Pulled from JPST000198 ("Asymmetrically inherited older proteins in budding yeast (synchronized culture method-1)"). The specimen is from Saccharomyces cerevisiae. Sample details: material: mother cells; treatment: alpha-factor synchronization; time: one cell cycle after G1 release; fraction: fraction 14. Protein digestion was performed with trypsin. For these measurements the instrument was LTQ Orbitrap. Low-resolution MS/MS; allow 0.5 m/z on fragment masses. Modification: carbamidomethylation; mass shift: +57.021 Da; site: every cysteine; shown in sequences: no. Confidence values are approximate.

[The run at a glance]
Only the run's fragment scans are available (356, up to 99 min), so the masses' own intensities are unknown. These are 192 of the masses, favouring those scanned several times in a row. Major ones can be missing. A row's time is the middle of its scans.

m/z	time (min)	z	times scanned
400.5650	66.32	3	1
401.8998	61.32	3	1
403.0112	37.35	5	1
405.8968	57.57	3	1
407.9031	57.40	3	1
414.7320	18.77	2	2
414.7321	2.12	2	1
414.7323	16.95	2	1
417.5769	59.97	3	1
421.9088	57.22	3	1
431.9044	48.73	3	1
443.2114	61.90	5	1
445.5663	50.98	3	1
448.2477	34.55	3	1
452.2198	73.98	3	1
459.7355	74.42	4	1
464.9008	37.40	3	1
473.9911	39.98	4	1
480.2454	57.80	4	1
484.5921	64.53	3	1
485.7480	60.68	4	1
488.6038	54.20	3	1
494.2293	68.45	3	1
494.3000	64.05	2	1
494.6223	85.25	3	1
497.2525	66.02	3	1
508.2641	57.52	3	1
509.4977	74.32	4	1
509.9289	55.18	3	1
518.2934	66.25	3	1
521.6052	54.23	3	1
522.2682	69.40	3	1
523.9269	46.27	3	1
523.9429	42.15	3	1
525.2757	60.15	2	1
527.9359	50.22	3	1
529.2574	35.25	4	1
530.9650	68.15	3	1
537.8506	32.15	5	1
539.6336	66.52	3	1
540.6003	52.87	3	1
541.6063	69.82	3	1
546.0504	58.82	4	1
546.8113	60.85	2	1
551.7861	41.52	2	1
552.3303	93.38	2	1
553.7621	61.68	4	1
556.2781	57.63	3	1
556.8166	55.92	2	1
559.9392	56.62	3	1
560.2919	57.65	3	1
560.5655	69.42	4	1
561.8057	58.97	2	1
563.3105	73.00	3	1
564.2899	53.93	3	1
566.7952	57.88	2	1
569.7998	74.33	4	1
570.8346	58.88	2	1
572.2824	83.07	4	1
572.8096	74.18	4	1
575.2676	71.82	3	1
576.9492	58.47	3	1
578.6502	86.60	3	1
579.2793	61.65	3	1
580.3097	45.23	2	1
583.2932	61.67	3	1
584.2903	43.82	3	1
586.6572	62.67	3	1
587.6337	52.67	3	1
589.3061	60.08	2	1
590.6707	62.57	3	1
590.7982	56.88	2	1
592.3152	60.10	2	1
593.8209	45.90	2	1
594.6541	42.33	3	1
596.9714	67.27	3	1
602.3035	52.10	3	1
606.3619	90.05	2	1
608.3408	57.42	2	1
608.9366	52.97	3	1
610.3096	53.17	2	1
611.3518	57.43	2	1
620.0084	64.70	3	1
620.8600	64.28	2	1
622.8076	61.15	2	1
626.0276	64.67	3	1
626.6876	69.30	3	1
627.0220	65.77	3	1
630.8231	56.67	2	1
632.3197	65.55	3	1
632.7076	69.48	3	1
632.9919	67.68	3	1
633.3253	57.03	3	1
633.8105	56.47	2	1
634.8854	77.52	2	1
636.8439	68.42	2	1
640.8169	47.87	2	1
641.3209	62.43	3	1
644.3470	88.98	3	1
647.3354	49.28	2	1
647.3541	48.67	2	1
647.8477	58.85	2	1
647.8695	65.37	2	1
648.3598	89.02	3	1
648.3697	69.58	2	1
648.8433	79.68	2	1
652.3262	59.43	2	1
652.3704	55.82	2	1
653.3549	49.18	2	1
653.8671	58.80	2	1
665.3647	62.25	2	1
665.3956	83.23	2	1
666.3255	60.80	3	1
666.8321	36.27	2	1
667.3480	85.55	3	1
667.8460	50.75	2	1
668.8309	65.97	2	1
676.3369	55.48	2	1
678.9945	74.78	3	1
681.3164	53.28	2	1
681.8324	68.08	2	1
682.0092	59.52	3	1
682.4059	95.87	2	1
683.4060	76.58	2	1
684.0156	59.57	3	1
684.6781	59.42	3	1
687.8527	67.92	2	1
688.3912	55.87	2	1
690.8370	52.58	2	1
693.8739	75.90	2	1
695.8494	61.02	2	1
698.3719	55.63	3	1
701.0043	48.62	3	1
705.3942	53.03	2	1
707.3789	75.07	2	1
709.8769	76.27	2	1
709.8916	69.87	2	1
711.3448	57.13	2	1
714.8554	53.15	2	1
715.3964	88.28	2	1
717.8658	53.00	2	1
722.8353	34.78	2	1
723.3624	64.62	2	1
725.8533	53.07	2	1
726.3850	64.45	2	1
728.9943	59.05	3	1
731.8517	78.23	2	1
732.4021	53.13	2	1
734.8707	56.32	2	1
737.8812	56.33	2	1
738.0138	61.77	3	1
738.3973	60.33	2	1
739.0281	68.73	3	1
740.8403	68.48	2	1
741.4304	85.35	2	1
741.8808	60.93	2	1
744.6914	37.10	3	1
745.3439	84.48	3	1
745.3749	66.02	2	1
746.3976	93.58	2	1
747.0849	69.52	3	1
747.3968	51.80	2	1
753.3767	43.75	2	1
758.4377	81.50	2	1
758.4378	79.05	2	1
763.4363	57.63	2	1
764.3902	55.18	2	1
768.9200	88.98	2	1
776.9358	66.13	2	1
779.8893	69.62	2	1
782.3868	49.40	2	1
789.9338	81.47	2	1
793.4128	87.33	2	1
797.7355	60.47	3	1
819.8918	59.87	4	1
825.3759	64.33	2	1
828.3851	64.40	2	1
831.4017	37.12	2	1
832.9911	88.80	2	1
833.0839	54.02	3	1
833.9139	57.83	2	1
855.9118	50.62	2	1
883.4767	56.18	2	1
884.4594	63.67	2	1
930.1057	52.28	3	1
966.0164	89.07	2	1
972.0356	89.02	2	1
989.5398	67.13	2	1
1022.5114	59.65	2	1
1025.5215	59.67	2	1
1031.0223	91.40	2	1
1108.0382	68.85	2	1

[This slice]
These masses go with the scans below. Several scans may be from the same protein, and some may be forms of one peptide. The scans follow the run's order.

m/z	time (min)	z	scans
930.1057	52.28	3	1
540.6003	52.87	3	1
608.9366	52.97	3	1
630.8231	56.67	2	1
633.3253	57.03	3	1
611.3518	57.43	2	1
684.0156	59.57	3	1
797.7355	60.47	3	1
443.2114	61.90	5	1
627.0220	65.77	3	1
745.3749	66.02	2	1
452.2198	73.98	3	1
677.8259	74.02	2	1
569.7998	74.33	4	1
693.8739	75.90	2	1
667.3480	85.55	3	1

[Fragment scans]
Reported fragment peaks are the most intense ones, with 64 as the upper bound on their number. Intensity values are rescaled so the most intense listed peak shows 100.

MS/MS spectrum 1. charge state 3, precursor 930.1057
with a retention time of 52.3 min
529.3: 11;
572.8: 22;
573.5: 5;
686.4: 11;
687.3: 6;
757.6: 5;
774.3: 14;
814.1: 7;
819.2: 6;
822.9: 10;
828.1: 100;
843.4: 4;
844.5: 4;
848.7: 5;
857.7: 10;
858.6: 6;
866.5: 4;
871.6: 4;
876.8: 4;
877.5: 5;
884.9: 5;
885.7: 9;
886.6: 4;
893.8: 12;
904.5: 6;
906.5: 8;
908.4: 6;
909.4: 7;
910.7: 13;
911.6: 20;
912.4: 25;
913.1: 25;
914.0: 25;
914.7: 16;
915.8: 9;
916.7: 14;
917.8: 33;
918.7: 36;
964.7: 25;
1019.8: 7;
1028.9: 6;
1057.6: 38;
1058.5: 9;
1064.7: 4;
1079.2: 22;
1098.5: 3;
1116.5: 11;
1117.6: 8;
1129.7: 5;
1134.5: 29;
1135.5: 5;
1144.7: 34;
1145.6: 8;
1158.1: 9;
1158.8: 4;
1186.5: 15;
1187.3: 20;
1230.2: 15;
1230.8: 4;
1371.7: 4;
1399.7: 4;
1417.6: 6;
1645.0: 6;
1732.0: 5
Possible sequences:
* TGGNSGGTTQTGDPSVNISPSVSTTSHNK [high, 99%]
Source protein: 1-phosphatidylinositol 3-phosphate 5-kinase FAB1 (FAB1, P34756)
Ion assignments:
774.3,y7
1057.6,y10
529.3,y10^2
1144.7,y11
572.8,y11^2
1371.7,y13
828.1,y16^2
885.7,y17^2
964.7,y19^2
1028.9,y20^2
1079.2,y21^2
1129.7,y22^2
1158.1,y23^2
1186.5,y24^2
1230.2,y25^2
1134.5,b13
1417.6,b16
822.9,b18^2
1732.0,b19
866.5,b19^2
843.4,b10-18
1116.5,b13-18
1399.7,b16-18
814.1,b18-18^2
857.7,b19-18^2
686.4,y13^2 or y20^3
1058.5,y10+i
1117.6,b13-18+i
1135.5,b13+i
1145.6,y11+i

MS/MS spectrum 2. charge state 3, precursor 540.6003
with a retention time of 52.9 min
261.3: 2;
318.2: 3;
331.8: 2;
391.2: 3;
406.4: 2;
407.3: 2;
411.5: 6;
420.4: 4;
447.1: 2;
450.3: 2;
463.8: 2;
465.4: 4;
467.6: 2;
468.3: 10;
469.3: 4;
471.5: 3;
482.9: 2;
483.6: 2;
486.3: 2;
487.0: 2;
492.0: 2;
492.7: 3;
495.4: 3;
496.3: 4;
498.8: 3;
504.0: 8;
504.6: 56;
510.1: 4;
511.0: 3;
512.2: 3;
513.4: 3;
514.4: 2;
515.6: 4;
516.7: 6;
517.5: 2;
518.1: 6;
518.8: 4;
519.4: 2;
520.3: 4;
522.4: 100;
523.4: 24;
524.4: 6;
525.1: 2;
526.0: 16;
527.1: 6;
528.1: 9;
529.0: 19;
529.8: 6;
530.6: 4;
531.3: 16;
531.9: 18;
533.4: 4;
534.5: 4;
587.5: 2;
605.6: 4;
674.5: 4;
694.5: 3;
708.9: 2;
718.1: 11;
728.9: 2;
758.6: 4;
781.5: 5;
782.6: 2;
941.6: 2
Possible sequences:
* NAEHQVCSGILYTK [fairly high, 90%]
Source protein: Pleckstrin homology domain protein OPY1 (OPY1, P38271)
Ion assignments:
694.5,y6
781.5,y7
391.2,y7^2
941.6,y8
471.5,y8^2
718.1,y12^2
420.4,b7^2
463.8,b8^2
782.6,y7+i

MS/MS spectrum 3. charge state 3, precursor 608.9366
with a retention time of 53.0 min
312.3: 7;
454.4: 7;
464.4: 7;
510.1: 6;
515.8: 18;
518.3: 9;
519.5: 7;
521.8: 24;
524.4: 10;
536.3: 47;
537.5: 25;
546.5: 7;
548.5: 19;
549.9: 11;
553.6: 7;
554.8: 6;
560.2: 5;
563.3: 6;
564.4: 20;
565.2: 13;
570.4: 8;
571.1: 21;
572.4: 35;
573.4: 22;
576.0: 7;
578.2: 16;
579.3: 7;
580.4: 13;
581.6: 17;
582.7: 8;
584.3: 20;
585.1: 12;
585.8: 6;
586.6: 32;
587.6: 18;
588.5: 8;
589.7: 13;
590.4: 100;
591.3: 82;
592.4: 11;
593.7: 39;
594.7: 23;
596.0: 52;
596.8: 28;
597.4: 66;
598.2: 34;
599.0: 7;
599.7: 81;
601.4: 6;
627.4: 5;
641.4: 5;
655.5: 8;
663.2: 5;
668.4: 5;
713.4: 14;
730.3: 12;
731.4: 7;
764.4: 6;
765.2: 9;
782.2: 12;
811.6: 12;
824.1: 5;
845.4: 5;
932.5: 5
Possible sequences:
* DFHTNDYSNNYIHGK [fairly high, 90%]
Source protein: Karyogamy protein KAR4 (KAR4, P25583)
Ion assignments:
454.4,y4
845.4,y7
932.5,y8
548.5,y9^2
782.2,y13^2
521.8,y13^3
730.3,b6
811.6,b13^2
713.4,y12^2 or y6-18

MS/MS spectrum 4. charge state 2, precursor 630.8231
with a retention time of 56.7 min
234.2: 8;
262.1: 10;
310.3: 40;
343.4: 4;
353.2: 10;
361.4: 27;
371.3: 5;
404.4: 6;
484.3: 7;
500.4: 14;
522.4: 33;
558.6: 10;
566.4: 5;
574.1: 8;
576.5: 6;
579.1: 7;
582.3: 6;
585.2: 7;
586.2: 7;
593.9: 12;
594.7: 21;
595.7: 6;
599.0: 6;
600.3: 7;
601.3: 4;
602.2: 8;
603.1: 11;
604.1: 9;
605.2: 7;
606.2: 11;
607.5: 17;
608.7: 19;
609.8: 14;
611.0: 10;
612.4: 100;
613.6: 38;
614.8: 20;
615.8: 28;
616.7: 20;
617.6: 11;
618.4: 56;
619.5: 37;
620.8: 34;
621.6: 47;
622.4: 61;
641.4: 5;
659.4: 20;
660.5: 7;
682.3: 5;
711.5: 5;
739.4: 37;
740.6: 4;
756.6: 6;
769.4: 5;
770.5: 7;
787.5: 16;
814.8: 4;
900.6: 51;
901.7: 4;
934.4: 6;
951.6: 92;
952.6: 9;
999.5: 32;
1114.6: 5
Possible sequences:
* NFVLQHPDYK [high, 99%]
Source protein: Glutamate--cysteine ligase (GSH1, P32477)
Ion assignments:
310.3,y2
522.4,y4
659.4,y5
787.5,y6
900.6,y7
999.5,y8
500.4,y8^2
574.1,y9^2
262.1,b2
361.4,b3
739.4,b6
951.6,b8
1114.6,b9
641.4,y5-18
769.4,y6-18
770.5,y6-17
343.4,b3-18
934.4,b8-17
234.2,a2
711.5,a6
621.6,precursor-18^2
660.5,y5+i
740.6,b6+i
901.7,y7+i
952.6,b8+i

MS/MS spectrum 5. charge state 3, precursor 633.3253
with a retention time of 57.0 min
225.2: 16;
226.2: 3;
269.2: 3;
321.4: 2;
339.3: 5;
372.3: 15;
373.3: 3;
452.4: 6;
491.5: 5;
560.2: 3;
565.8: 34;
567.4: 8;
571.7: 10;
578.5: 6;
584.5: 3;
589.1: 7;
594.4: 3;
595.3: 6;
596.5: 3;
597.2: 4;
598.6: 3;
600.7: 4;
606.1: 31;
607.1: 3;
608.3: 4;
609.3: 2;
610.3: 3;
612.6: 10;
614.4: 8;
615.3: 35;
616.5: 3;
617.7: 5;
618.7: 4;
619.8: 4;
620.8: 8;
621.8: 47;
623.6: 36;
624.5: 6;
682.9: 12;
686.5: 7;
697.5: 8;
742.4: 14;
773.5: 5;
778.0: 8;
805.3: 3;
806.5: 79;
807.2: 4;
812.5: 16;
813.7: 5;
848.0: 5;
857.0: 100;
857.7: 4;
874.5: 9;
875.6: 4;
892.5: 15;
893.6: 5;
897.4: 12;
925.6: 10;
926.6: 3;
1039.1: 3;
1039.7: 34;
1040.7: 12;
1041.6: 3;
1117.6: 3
Possible sequences:
* NATGALLNMTHSEENR[+6.0201]K[+6.0201] [medium, 80%]
Source protein: Vacuolar protein 8 (VAC8, P39968), if the peptide is right
Ion assignments:
742.4,y12^2
778.0,y13^2
806.5,y14^2
857.0,y15^2
892.5,y16^2
606.1,b12^2

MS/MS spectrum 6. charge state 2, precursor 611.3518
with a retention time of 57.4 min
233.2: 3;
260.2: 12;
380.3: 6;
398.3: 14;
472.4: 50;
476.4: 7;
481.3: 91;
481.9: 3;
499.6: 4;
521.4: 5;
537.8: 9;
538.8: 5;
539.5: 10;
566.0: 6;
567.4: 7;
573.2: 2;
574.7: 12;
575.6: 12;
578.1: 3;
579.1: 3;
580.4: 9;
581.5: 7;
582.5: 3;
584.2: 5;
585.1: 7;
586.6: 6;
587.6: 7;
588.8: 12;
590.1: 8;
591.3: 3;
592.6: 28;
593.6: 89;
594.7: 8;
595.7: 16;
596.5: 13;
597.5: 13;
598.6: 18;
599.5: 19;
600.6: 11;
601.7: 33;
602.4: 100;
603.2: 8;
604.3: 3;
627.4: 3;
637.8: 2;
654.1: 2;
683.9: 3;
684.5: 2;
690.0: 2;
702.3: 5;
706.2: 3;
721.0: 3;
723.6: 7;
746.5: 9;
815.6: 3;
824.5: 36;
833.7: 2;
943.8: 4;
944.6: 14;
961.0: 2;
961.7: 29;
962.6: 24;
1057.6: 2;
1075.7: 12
Possible sequences:
* FIHTQLSEIK[+6.0201] [high, 99%]
Source protein: Nucleoporin NUP192 (NUP192, P47054)
Ion assignments:
595.7,y5
824.5,y7
961.7,y8
537.8,y9^2
398.3,b3
499.6,b4
627.4,b5
944.6,y8-17
472.4,y8-18^2
1057.6,y9-17
380.3,b3-18
233.2,a2
599.5,a5
481.3,b4-18 or y8^2
602.4,precursor-18^2

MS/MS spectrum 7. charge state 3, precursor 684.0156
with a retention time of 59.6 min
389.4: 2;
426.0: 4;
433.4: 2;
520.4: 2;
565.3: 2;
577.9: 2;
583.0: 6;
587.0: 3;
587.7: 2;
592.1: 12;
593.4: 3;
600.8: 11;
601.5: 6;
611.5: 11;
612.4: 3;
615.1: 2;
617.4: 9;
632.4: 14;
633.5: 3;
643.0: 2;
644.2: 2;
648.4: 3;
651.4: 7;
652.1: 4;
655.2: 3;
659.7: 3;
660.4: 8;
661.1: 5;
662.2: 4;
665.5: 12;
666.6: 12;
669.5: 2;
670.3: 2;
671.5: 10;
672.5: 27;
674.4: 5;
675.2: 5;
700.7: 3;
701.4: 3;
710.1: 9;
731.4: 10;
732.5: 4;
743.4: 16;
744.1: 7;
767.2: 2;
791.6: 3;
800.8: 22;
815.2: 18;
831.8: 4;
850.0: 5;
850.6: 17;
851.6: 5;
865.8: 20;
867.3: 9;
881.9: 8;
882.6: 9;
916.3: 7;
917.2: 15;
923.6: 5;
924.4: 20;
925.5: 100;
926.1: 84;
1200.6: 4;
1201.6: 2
Possible sequences:
* SISYNPSQHSVLVNEANGK[+6.0201] [fairly high, 90%]
Source protein: Coatomer subunit alpha (COP1, P53622)
Ion assignments:
850.6,y8
651.4,y12^2
743.4,y14^2
800.8,y15^2
881.9,y16^2
925.5,y17^2
617.4,y17^3
565.3,b5
1200.6,b11
600.8,b11^2
731.4,b7-18
592.1,b11-18^2
732.5,b7-18+i
851.6,y8+i
1201.6,b11+i

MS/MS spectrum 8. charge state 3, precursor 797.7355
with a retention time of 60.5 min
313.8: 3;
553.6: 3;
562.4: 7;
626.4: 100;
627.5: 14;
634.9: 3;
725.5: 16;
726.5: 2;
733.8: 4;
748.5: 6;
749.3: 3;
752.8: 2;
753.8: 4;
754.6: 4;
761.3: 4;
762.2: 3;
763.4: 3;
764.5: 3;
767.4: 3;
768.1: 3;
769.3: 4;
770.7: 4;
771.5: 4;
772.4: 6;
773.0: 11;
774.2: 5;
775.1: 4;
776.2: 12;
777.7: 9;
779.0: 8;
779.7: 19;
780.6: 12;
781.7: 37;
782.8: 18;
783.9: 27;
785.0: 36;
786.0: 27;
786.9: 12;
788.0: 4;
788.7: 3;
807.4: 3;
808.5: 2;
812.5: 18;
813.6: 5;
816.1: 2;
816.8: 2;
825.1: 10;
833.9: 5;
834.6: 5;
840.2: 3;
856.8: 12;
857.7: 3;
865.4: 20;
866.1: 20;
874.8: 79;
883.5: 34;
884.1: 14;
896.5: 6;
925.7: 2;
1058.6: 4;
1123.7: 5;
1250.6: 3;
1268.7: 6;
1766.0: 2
Possible sequences:
* TNVTHNNDPSTSPTISVPPGVTR [fairly high, 90%]
Source protein: SWI5-dependent HO expression protein 3 (SHE3, P38272)
Ion assignments:
626.4,y6
313.8,y6^2
725.5,y7
812.5,y8
925.7,y9
1123.7,y11
562.4,y11^2
748.5,y15^2
896.5,b8
1268.7,b12
634.9,b12^2
733.8,b14^2
833.9,b16^2
1766.0,b17
883.5,b17^2
1058.6,b21^2
763.4,b7-18
1250.6,b12-18
825.1,b16-18^2
781.7,b15-18^2 or b7
874.8,b17-18^2 or b17-17^2
627.5,y6+i
726.5,y7+i
813.6,y8+i

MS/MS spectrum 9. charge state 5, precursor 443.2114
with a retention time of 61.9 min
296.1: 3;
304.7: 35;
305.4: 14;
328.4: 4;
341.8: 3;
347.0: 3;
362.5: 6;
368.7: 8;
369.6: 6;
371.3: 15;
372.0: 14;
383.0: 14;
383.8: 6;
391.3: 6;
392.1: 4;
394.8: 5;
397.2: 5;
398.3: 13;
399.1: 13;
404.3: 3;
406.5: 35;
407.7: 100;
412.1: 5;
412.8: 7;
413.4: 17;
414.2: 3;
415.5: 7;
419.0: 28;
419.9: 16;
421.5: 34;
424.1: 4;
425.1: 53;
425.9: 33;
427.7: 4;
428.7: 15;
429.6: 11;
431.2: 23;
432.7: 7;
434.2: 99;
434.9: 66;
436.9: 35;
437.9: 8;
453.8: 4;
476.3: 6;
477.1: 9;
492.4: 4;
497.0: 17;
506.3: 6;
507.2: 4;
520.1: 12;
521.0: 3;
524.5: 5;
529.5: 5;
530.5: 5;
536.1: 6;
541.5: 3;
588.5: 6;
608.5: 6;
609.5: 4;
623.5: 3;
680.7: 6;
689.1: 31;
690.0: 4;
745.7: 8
Possible sequences:
* TQIHSHFCYSDLDPNHIK [high, 98%]
Source protein: 5-methyltetrahydropteroyltriglutamate--homocysteine methyltransferase (MET6, P05694)
Ion assignments:
397.2,y3
608.5,y5
304.7,y5^2
419.0,y7^2
520.1,y9^2
421.5,b10^3
689.1,b11^2

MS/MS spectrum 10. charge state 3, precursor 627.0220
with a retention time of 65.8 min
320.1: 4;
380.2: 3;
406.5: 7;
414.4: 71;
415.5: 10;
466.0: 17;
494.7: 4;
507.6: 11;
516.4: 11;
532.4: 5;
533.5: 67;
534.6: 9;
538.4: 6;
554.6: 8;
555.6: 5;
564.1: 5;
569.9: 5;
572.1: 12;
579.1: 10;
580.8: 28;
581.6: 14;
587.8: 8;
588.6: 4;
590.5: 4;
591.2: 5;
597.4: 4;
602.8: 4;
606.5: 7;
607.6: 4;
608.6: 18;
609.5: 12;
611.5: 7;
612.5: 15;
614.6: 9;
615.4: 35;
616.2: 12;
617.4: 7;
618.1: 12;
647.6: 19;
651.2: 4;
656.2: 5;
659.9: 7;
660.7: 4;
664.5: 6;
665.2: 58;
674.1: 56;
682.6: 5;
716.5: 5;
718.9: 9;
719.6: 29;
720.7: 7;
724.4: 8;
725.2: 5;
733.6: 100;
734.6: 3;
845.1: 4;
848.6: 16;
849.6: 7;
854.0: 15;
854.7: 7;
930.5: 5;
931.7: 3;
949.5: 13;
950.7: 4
Possible sequences:
* TAFK[+6.0201]PHELTESVLPAAR[+6.0201] [high, 99%]
Source protein: Cytochrome b-c1 complex subunit 2, mitochondrial (QCR2, P07257)
Ion assignments:
533.5,y5
719.6,y7
848.6,y8
949.5,y9
665.2,y12^2
854.0,y15^2
320.1,b3
930.5,b8
466.0,b8^2
580.8,b10^2
674.1,b12^2
507.6,b9-18^2
572.1,b10-18^2
516.4,b9^2 or y5-17
615.4,b11-18^2 or y6-17
534.6,y5+i
720.7,y7+i
849.6,y8+i
950.7,y9+i

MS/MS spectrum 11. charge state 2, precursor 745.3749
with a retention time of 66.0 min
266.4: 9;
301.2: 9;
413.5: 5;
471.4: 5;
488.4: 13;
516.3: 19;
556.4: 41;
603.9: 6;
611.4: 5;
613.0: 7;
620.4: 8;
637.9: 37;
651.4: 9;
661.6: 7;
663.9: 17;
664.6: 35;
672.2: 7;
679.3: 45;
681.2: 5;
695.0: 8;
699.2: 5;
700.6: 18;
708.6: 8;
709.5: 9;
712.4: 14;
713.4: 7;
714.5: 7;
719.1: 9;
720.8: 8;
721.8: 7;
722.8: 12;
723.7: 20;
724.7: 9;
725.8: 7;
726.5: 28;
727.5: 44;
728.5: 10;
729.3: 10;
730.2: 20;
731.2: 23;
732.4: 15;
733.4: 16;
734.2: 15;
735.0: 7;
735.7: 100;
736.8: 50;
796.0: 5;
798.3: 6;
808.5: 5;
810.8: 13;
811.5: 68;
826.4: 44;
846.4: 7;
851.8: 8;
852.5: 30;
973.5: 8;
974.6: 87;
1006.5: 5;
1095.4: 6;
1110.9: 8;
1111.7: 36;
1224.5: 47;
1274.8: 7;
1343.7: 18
Possible sequences:
* TNYHYFPTAELK[+6.0201] [high, 99%]
Source protein: Pro-apoptotic serine protease NMA111 (NMA111, P53920)
Ion assignments:
266.4,y2
664.6,y6
811.5,y7
974.6,y8
1111.7,y9
556.4,y9^2
1274.8,y10
637.9,y10^2
695.0,y11^2
516.3,b4
679.3,b5
826.4,b6
1095.4,b9
1224.5,b10
613.0,b10^2
808.5,b6-18
1006.5,b8-18
651.4,a5

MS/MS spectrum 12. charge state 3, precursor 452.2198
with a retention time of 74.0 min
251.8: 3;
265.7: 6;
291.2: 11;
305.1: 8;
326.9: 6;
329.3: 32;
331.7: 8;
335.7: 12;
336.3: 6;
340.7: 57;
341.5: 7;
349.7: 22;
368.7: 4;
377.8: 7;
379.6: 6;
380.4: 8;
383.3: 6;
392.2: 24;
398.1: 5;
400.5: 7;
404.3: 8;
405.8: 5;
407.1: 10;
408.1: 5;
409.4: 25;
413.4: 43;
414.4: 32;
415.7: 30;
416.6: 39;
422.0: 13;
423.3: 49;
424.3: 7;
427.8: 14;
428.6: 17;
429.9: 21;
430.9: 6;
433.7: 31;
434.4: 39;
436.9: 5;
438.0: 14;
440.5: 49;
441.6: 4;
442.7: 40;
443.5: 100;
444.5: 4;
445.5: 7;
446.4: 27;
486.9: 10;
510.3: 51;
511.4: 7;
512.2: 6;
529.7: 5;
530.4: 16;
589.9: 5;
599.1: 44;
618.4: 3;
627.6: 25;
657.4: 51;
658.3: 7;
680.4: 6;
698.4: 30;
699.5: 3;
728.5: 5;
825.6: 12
Possible sequences:
* TGSHFPAFSFEK [high, 99%]
Source protein: Mannan polymerase II complex ANP1 subunit (ANP1, P32629)
Ion assignments:
423.3,y3
510.3,y4
657.4,y5
329.3,y5^2
728.5,y6
825.6,y7
413.4,y7^2
486.9,y8^2
599.1,y10^2
627.6,y11^2
383.3,b4
530.4,b5
265.7,b5^2
698.4,b7
349.7,b7^2
404.3,y7-18^2
680.4,b7-18
446.4,precursor-18^3
424.3,y3+i
511.4,y4+i
658.3,y5+i
699.5,b7+i

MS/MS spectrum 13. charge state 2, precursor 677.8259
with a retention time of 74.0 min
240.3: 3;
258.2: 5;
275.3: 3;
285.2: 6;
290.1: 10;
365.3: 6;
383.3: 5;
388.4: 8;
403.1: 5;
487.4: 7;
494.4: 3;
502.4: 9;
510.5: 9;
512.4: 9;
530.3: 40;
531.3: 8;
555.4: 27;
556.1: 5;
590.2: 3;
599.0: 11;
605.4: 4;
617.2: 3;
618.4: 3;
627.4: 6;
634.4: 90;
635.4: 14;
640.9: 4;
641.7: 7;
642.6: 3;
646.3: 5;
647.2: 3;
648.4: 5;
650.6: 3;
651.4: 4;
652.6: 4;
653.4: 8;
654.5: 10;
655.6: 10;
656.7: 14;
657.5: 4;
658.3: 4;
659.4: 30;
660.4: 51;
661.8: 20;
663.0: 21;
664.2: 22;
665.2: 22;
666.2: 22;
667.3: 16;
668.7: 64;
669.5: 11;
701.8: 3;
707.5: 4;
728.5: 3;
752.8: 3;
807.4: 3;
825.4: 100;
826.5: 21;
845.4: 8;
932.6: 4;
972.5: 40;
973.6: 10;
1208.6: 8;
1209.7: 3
Same neutral mass as scan 12, in a different charge state and at about the same time. The peaks in common include that scan's b4, b5, y4, y6, y7 and y10^2.
Possible sequences:
* TGSHFPAFSFEK [high, 99%]
Source protein: Mannan polymerase II complex ANP1 subunit (ANP1, P32629)
Ion assignments:
510.5,y4
728.5,y6
825.4,y7
972.5,y8
555.4,y9^2
599.0,y10^2
383.3,b4
530.3,b5
627.4,b6
845.4,b8
932.6,b9
1208.6,b11
258.2,y2-18
807.4,y7-18
365.3,b4-18
512.4,b5-18
502.4,a5
668.7,precursor-18^2
531.3,b5+i
826.5,y7+i
973.6,y8+i
1209.7,b11+i

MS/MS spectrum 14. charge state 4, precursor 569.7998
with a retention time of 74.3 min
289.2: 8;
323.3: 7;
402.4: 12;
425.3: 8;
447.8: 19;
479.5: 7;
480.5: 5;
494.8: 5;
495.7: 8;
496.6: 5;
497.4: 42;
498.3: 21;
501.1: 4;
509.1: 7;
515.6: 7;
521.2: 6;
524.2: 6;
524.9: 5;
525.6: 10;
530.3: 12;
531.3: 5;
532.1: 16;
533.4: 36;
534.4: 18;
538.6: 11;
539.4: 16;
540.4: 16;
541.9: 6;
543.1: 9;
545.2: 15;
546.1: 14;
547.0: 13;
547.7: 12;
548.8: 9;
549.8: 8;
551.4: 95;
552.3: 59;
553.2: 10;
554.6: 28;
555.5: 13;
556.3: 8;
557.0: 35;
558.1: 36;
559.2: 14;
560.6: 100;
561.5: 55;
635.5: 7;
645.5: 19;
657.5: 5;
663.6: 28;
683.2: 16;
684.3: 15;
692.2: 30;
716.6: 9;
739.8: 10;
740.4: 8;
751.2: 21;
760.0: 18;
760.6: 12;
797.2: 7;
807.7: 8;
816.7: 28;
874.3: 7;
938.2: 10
Possible sequences:
* NRPSDNPLITHVSSIDQLNR [high, 99%]
Source protein: Threonylcarbamoyl-AMP synthase (SUA5, P32579)
Ion assignments:
289.2,y2
402.4,y3
530.3,y4
645.5,y5
323.3,y5^2
635.5,y11^2
692.2,y12^2
797.2,y14^2
447.8,b8^2
716.6,b13^2
760.0,b14^2
816.7,b15^2
874.3,b16^2
938.2,b17^2
531.3,y4+i

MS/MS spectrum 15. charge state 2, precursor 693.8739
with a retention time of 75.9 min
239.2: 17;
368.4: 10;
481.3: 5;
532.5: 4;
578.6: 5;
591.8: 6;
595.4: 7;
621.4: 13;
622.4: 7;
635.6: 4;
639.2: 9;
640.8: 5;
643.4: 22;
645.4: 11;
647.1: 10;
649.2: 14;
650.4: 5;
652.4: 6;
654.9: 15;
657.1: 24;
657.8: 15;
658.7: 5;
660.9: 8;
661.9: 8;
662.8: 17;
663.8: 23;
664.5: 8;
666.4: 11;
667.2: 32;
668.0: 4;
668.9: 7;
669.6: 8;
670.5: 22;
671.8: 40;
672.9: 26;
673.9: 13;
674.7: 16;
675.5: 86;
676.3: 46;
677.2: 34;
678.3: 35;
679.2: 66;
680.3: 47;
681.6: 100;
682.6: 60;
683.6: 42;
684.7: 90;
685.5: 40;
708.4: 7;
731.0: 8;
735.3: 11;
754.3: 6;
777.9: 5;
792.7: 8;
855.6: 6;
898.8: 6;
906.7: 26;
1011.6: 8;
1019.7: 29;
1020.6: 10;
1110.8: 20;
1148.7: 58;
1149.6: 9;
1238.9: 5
Possible sequences:
* THELNIFNTGLK [fairly high, 90%]
Source protein: Nucleoporin NUP157 (NUP157, P40064)
Ion assignments:
532.5,y5
792.7,y7
906.7,y8
1019.7,y9
1148.7,y10
643.4,y11^2
239.2,b2
368.4,b3
481.3,b4
595.4,b5
708.4,b6
855.6,b7
684.7,precursor-18^2
1020.6,y9+i
1149.6,y10+i

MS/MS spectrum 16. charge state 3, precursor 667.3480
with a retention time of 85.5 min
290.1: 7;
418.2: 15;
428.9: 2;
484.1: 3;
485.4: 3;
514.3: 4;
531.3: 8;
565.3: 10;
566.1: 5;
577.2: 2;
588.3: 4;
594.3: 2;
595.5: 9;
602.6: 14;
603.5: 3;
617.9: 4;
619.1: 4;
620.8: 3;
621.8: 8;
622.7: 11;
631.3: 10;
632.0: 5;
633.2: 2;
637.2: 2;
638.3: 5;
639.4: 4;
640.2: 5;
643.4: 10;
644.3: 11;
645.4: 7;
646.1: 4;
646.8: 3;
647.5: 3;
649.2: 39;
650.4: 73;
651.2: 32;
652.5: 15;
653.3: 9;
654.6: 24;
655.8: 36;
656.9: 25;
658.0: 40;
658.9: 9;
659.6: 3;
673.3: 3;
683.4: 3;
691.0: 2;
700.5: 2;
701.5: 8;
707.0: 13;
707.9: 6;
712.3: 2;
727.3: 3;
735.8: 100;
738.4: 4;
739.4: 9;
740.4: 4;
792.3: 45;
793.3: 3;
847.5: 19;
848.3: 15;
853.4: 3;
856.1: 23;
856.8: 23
Possible sequences:
* CEQLGIGLYNLHPGSTLK [high, 99%]
Source protein: Apurinic-apyrimidinic endonuclease 1 (APN1, P22936)
Ion assignments:
602.6,y6
739.4,y7
650.4,y12^2
707.0,y13^2
735.8,y14^2
792.3,y15^2
856.1,y16^2
290.1,b2
418.2,b3
531.3,b4
588.3,b5
701.5,b6
631.3,b11^2
683.4,b6-18
853.4,b8-18
565.3,y10^2 or y16-18^3
603.5,y6+i

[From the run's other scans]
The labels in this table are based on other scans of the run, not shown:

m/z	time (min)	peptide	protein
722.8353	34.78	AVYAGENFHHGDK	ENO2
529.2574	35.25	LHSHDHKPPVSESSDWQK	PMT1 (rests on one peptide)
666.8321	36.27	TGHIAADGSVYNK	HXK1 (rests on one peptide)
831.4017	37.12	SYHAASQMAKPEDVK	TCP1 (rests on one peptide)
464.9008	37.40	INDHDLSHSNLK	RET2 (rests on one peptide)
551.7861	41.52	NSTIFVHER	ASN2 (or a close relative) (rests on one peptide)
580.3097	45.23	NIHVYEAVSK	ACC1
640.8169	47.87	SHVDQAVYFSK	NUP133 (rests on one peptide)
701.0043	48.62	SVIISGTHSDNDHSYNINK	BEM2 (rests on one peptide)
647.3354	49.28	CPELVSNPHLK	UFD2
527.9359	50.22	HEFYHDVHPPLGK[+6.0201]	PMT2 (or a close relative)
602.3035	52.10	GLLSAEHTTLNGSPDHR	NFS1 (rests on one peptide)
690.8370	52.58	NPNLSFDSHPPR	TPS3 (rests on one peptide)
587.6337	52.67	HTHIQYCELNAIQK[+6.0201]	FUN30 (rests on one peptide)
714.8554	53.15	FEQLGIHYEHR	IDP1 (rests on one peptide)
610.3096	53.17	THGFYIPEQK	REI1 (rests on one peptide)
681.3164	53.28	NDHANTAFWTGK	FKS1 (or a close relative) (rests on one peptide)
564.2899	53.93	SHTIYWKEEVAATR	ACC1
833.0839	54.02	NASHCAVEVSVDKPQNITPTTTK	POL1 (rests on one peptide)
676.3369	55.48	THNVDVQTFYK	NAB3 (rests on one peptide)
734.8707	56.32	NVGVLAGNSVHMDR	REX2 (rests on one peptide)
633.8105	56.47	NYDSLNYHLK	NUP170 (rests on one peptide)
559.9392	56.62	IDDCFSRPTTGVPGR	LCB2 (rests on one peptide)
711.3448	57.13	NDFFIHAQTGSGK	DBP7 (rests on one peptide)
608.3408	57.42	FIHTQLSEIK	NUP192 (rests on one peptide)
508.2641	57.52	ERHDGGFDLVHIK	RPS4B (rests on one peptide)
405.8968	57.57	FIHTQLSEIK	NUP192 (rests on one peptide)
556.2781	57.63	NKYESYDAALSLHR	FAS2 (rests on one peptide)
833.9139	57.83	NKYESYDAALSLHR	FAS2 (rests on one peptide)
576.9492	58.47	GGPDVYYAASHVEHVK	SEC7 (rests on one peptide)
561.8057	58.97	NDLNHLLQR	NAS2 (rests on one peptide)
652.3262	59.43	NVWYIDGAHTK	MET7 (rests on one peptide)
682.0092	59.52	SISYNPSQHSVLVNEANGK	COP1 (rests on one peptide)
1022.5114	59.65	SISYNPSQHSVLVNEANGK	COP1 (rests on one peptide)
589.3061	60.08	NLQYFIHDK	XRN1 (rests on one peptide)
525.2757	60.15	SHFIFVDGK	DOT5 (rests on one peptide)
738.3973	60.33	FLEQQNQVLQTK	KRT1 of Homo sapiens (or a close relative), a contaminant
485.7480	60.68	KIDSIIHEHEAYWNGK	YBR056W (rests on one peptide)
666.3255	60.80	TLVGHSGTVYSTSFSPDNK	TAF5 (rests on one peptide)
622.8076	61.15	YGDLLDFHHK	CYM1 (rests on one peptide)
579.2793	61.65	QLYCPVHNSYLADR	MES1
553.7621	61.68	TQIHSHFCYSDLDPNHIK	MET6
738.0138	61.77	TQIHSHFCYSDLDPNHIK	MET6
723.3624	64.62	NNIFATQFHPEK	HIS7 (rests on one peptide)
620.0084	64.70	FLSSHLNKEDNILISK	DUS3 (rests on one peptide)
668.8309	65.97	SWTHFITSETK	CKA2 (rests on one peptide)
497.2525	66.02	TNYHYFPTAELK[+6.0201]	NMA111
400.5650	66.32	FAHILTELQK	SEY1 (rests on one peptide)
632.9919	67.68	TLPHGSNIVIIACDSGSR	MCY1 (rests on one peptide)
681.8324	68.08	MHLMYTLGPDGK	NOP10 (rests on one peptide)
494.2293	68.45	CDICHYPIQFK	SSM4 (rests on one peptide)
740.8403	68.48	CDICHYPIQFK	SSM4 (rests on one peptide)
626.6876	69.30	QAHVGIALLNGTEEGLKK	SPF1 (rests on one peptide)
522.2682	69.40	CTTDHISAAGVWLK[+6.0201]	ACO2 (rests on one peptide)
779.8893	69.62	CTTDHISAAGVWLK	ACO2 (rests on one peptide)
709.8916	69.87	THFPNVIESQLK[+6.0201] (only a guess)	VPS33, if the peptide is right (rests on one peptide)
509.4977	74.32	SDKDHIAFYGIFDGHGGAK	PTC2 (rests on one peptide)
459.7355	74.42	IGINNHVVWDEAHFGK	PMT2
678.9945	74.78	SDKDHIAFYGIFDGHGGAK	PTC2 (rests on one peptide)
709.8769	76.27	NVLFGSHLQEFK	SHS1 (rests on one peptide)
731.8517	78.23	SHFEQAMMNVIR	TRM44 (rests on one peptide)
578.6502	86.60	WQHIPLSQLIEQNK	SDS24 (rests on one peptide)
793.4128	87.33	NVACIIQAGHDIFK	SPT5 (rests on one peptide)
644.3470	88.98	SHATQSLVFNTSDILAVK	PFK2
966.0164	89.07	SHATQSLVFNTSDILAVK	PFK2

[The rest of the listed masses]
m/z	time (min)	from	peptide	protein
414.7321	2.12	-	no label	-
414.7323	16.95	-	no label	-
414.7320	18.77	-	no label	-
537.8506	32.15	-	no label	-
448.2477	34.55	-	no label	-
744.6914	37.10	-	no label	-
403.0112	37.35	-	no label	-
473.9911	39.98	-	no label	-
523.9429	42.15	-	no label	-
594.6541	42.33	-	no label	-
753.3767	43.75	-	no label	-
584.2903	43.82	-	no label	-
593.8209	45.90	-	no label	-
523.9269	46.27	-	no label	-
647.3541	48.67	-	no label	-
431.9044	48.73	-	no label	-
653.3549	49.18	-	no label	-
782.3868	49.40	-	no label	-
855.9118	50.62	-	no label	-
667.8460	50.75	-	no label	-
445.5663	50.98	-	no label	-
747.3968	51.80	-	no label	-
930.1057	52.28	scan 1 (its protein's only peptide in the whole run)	TGGNSGGTTQTGDPSVNISPSVSTTSHNK	FAB1 (rests on one peptide)
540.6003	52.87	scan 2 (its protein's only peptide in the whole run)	NAEHQVCSGILYTK	OPY1 (rests on one peptide)
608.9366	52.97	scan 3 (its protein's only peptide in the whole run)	DFHTNDYSNNYIHGK	KAR4 (rests on one peptide)
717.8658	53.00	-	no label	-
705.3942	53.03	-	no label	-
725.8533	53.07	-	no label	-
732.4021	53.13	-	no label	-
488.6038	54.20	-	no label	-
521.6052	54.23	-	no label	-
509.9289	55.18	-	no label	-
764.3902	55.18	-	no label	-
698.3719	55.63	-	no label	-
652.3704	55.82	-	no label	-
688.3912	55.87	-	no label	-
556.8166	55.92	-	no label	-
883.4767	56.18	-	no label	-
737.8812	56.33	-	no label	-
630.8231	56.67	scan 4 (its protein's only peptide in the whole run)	NFVLQHPDYK	GSH1 (rests on one peptide)
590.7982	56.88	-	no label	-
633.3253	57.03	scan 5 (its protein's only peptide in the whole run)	NATGALLNMTHSEENR[+6.0201]K[+6.0201] (uncertain)	VAC8, if the peptide is right (rests on one peptide)
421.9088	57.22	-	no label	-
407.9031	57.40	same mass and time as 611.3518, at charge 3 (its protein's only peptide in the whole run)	FIHTQLSEIK[+6.0201]	NUP192 (rests on one peptide)
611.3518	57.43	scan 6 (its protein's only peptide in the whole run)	FIHTQLSEIK[+6.0201]	NUP192 (rests on one peptide)
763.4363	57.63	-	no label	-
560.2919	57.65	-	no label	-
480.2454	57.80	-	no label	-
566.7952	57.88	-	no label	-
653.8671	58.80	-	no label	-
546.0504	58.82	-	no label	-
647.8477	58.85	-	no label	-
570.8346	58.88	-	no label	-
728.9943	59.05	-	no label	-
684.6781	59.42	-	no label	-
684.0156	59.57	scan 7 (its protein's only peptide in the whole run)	SISYNPSQHSVLVNEANGK[+6.0201]	COP1 (rests on one peptide)
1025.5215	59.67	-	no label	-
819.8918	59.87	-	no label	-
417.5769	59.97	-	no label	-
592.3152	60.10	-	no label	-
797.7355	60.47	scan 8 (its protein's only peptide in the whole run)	TNVTHNNDPSTSPTISVPPGVTR	SHE3 (rests on one peptide)
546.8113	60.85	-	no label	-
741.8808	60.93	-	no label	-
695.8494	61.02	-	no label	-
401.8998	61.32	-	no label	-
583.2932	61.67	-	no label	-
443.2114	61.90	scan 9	TQIHSHFCYSDLDPNHIK	MET6
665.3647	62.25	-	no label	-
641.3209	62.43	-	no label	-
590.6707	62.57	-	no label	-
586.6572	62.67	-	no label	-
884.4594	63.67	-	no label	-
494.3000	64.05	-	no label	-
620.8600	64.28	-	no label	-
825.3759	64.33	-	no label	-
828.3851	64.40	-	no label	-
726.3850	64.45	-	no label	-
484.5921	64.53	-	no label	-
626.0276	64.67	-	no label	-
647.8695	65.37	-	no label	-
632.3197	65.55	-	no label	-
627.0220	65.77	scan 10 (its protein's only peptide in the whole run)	TAFK[+6.0201]PHELTESVLPAAR[+6.0201]	QCR2 (rests on one peptide)
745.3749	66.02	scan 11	TNYHYFPTAELK[+6.0201]	NMA111
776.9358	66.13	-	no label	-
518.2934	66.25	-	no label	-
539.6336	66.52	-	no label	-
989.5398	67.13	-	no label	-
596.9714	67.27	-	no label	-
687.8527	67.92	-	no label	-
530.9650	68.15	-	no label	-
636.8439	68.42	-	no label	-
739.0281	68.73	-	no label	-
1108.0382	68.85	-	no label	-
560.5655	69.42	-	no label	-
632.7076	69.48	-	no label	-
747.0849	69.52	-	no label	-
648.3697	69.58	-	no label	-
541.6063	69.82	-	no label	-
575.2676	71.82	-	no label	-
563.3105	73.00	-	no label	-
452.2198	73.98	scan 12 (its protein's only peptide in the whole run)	TGSHFPAFSFEK	ANP1 (rests on one peptide)
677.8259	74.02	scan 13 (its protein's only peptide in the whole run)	TGSHFPAFSFEK	ANP1 (rests on one peptide)
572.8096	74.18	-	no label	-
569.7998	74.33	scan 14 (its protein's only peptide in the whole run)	NRPSDNPLITHVSSIDQLNR	SUA5 (rests on one peptide)
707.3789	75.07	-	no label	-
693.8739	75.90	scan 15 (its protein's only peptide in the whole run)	THELNIFNTGLK	NUP157 (rests on one peptide)
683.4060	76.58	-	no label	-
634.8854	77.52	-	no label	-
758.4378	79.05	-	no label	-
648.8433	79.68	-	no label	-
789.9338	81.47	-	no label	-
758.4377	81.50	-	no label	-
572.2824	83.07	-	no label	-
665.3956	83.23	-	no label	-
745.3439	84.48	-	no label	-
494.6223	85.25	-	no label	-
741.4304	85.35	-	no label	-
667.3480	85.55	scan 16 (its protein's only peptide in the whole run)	CEQLGIGLYNLHPGSTLK	APN1 (rests on one peptide)
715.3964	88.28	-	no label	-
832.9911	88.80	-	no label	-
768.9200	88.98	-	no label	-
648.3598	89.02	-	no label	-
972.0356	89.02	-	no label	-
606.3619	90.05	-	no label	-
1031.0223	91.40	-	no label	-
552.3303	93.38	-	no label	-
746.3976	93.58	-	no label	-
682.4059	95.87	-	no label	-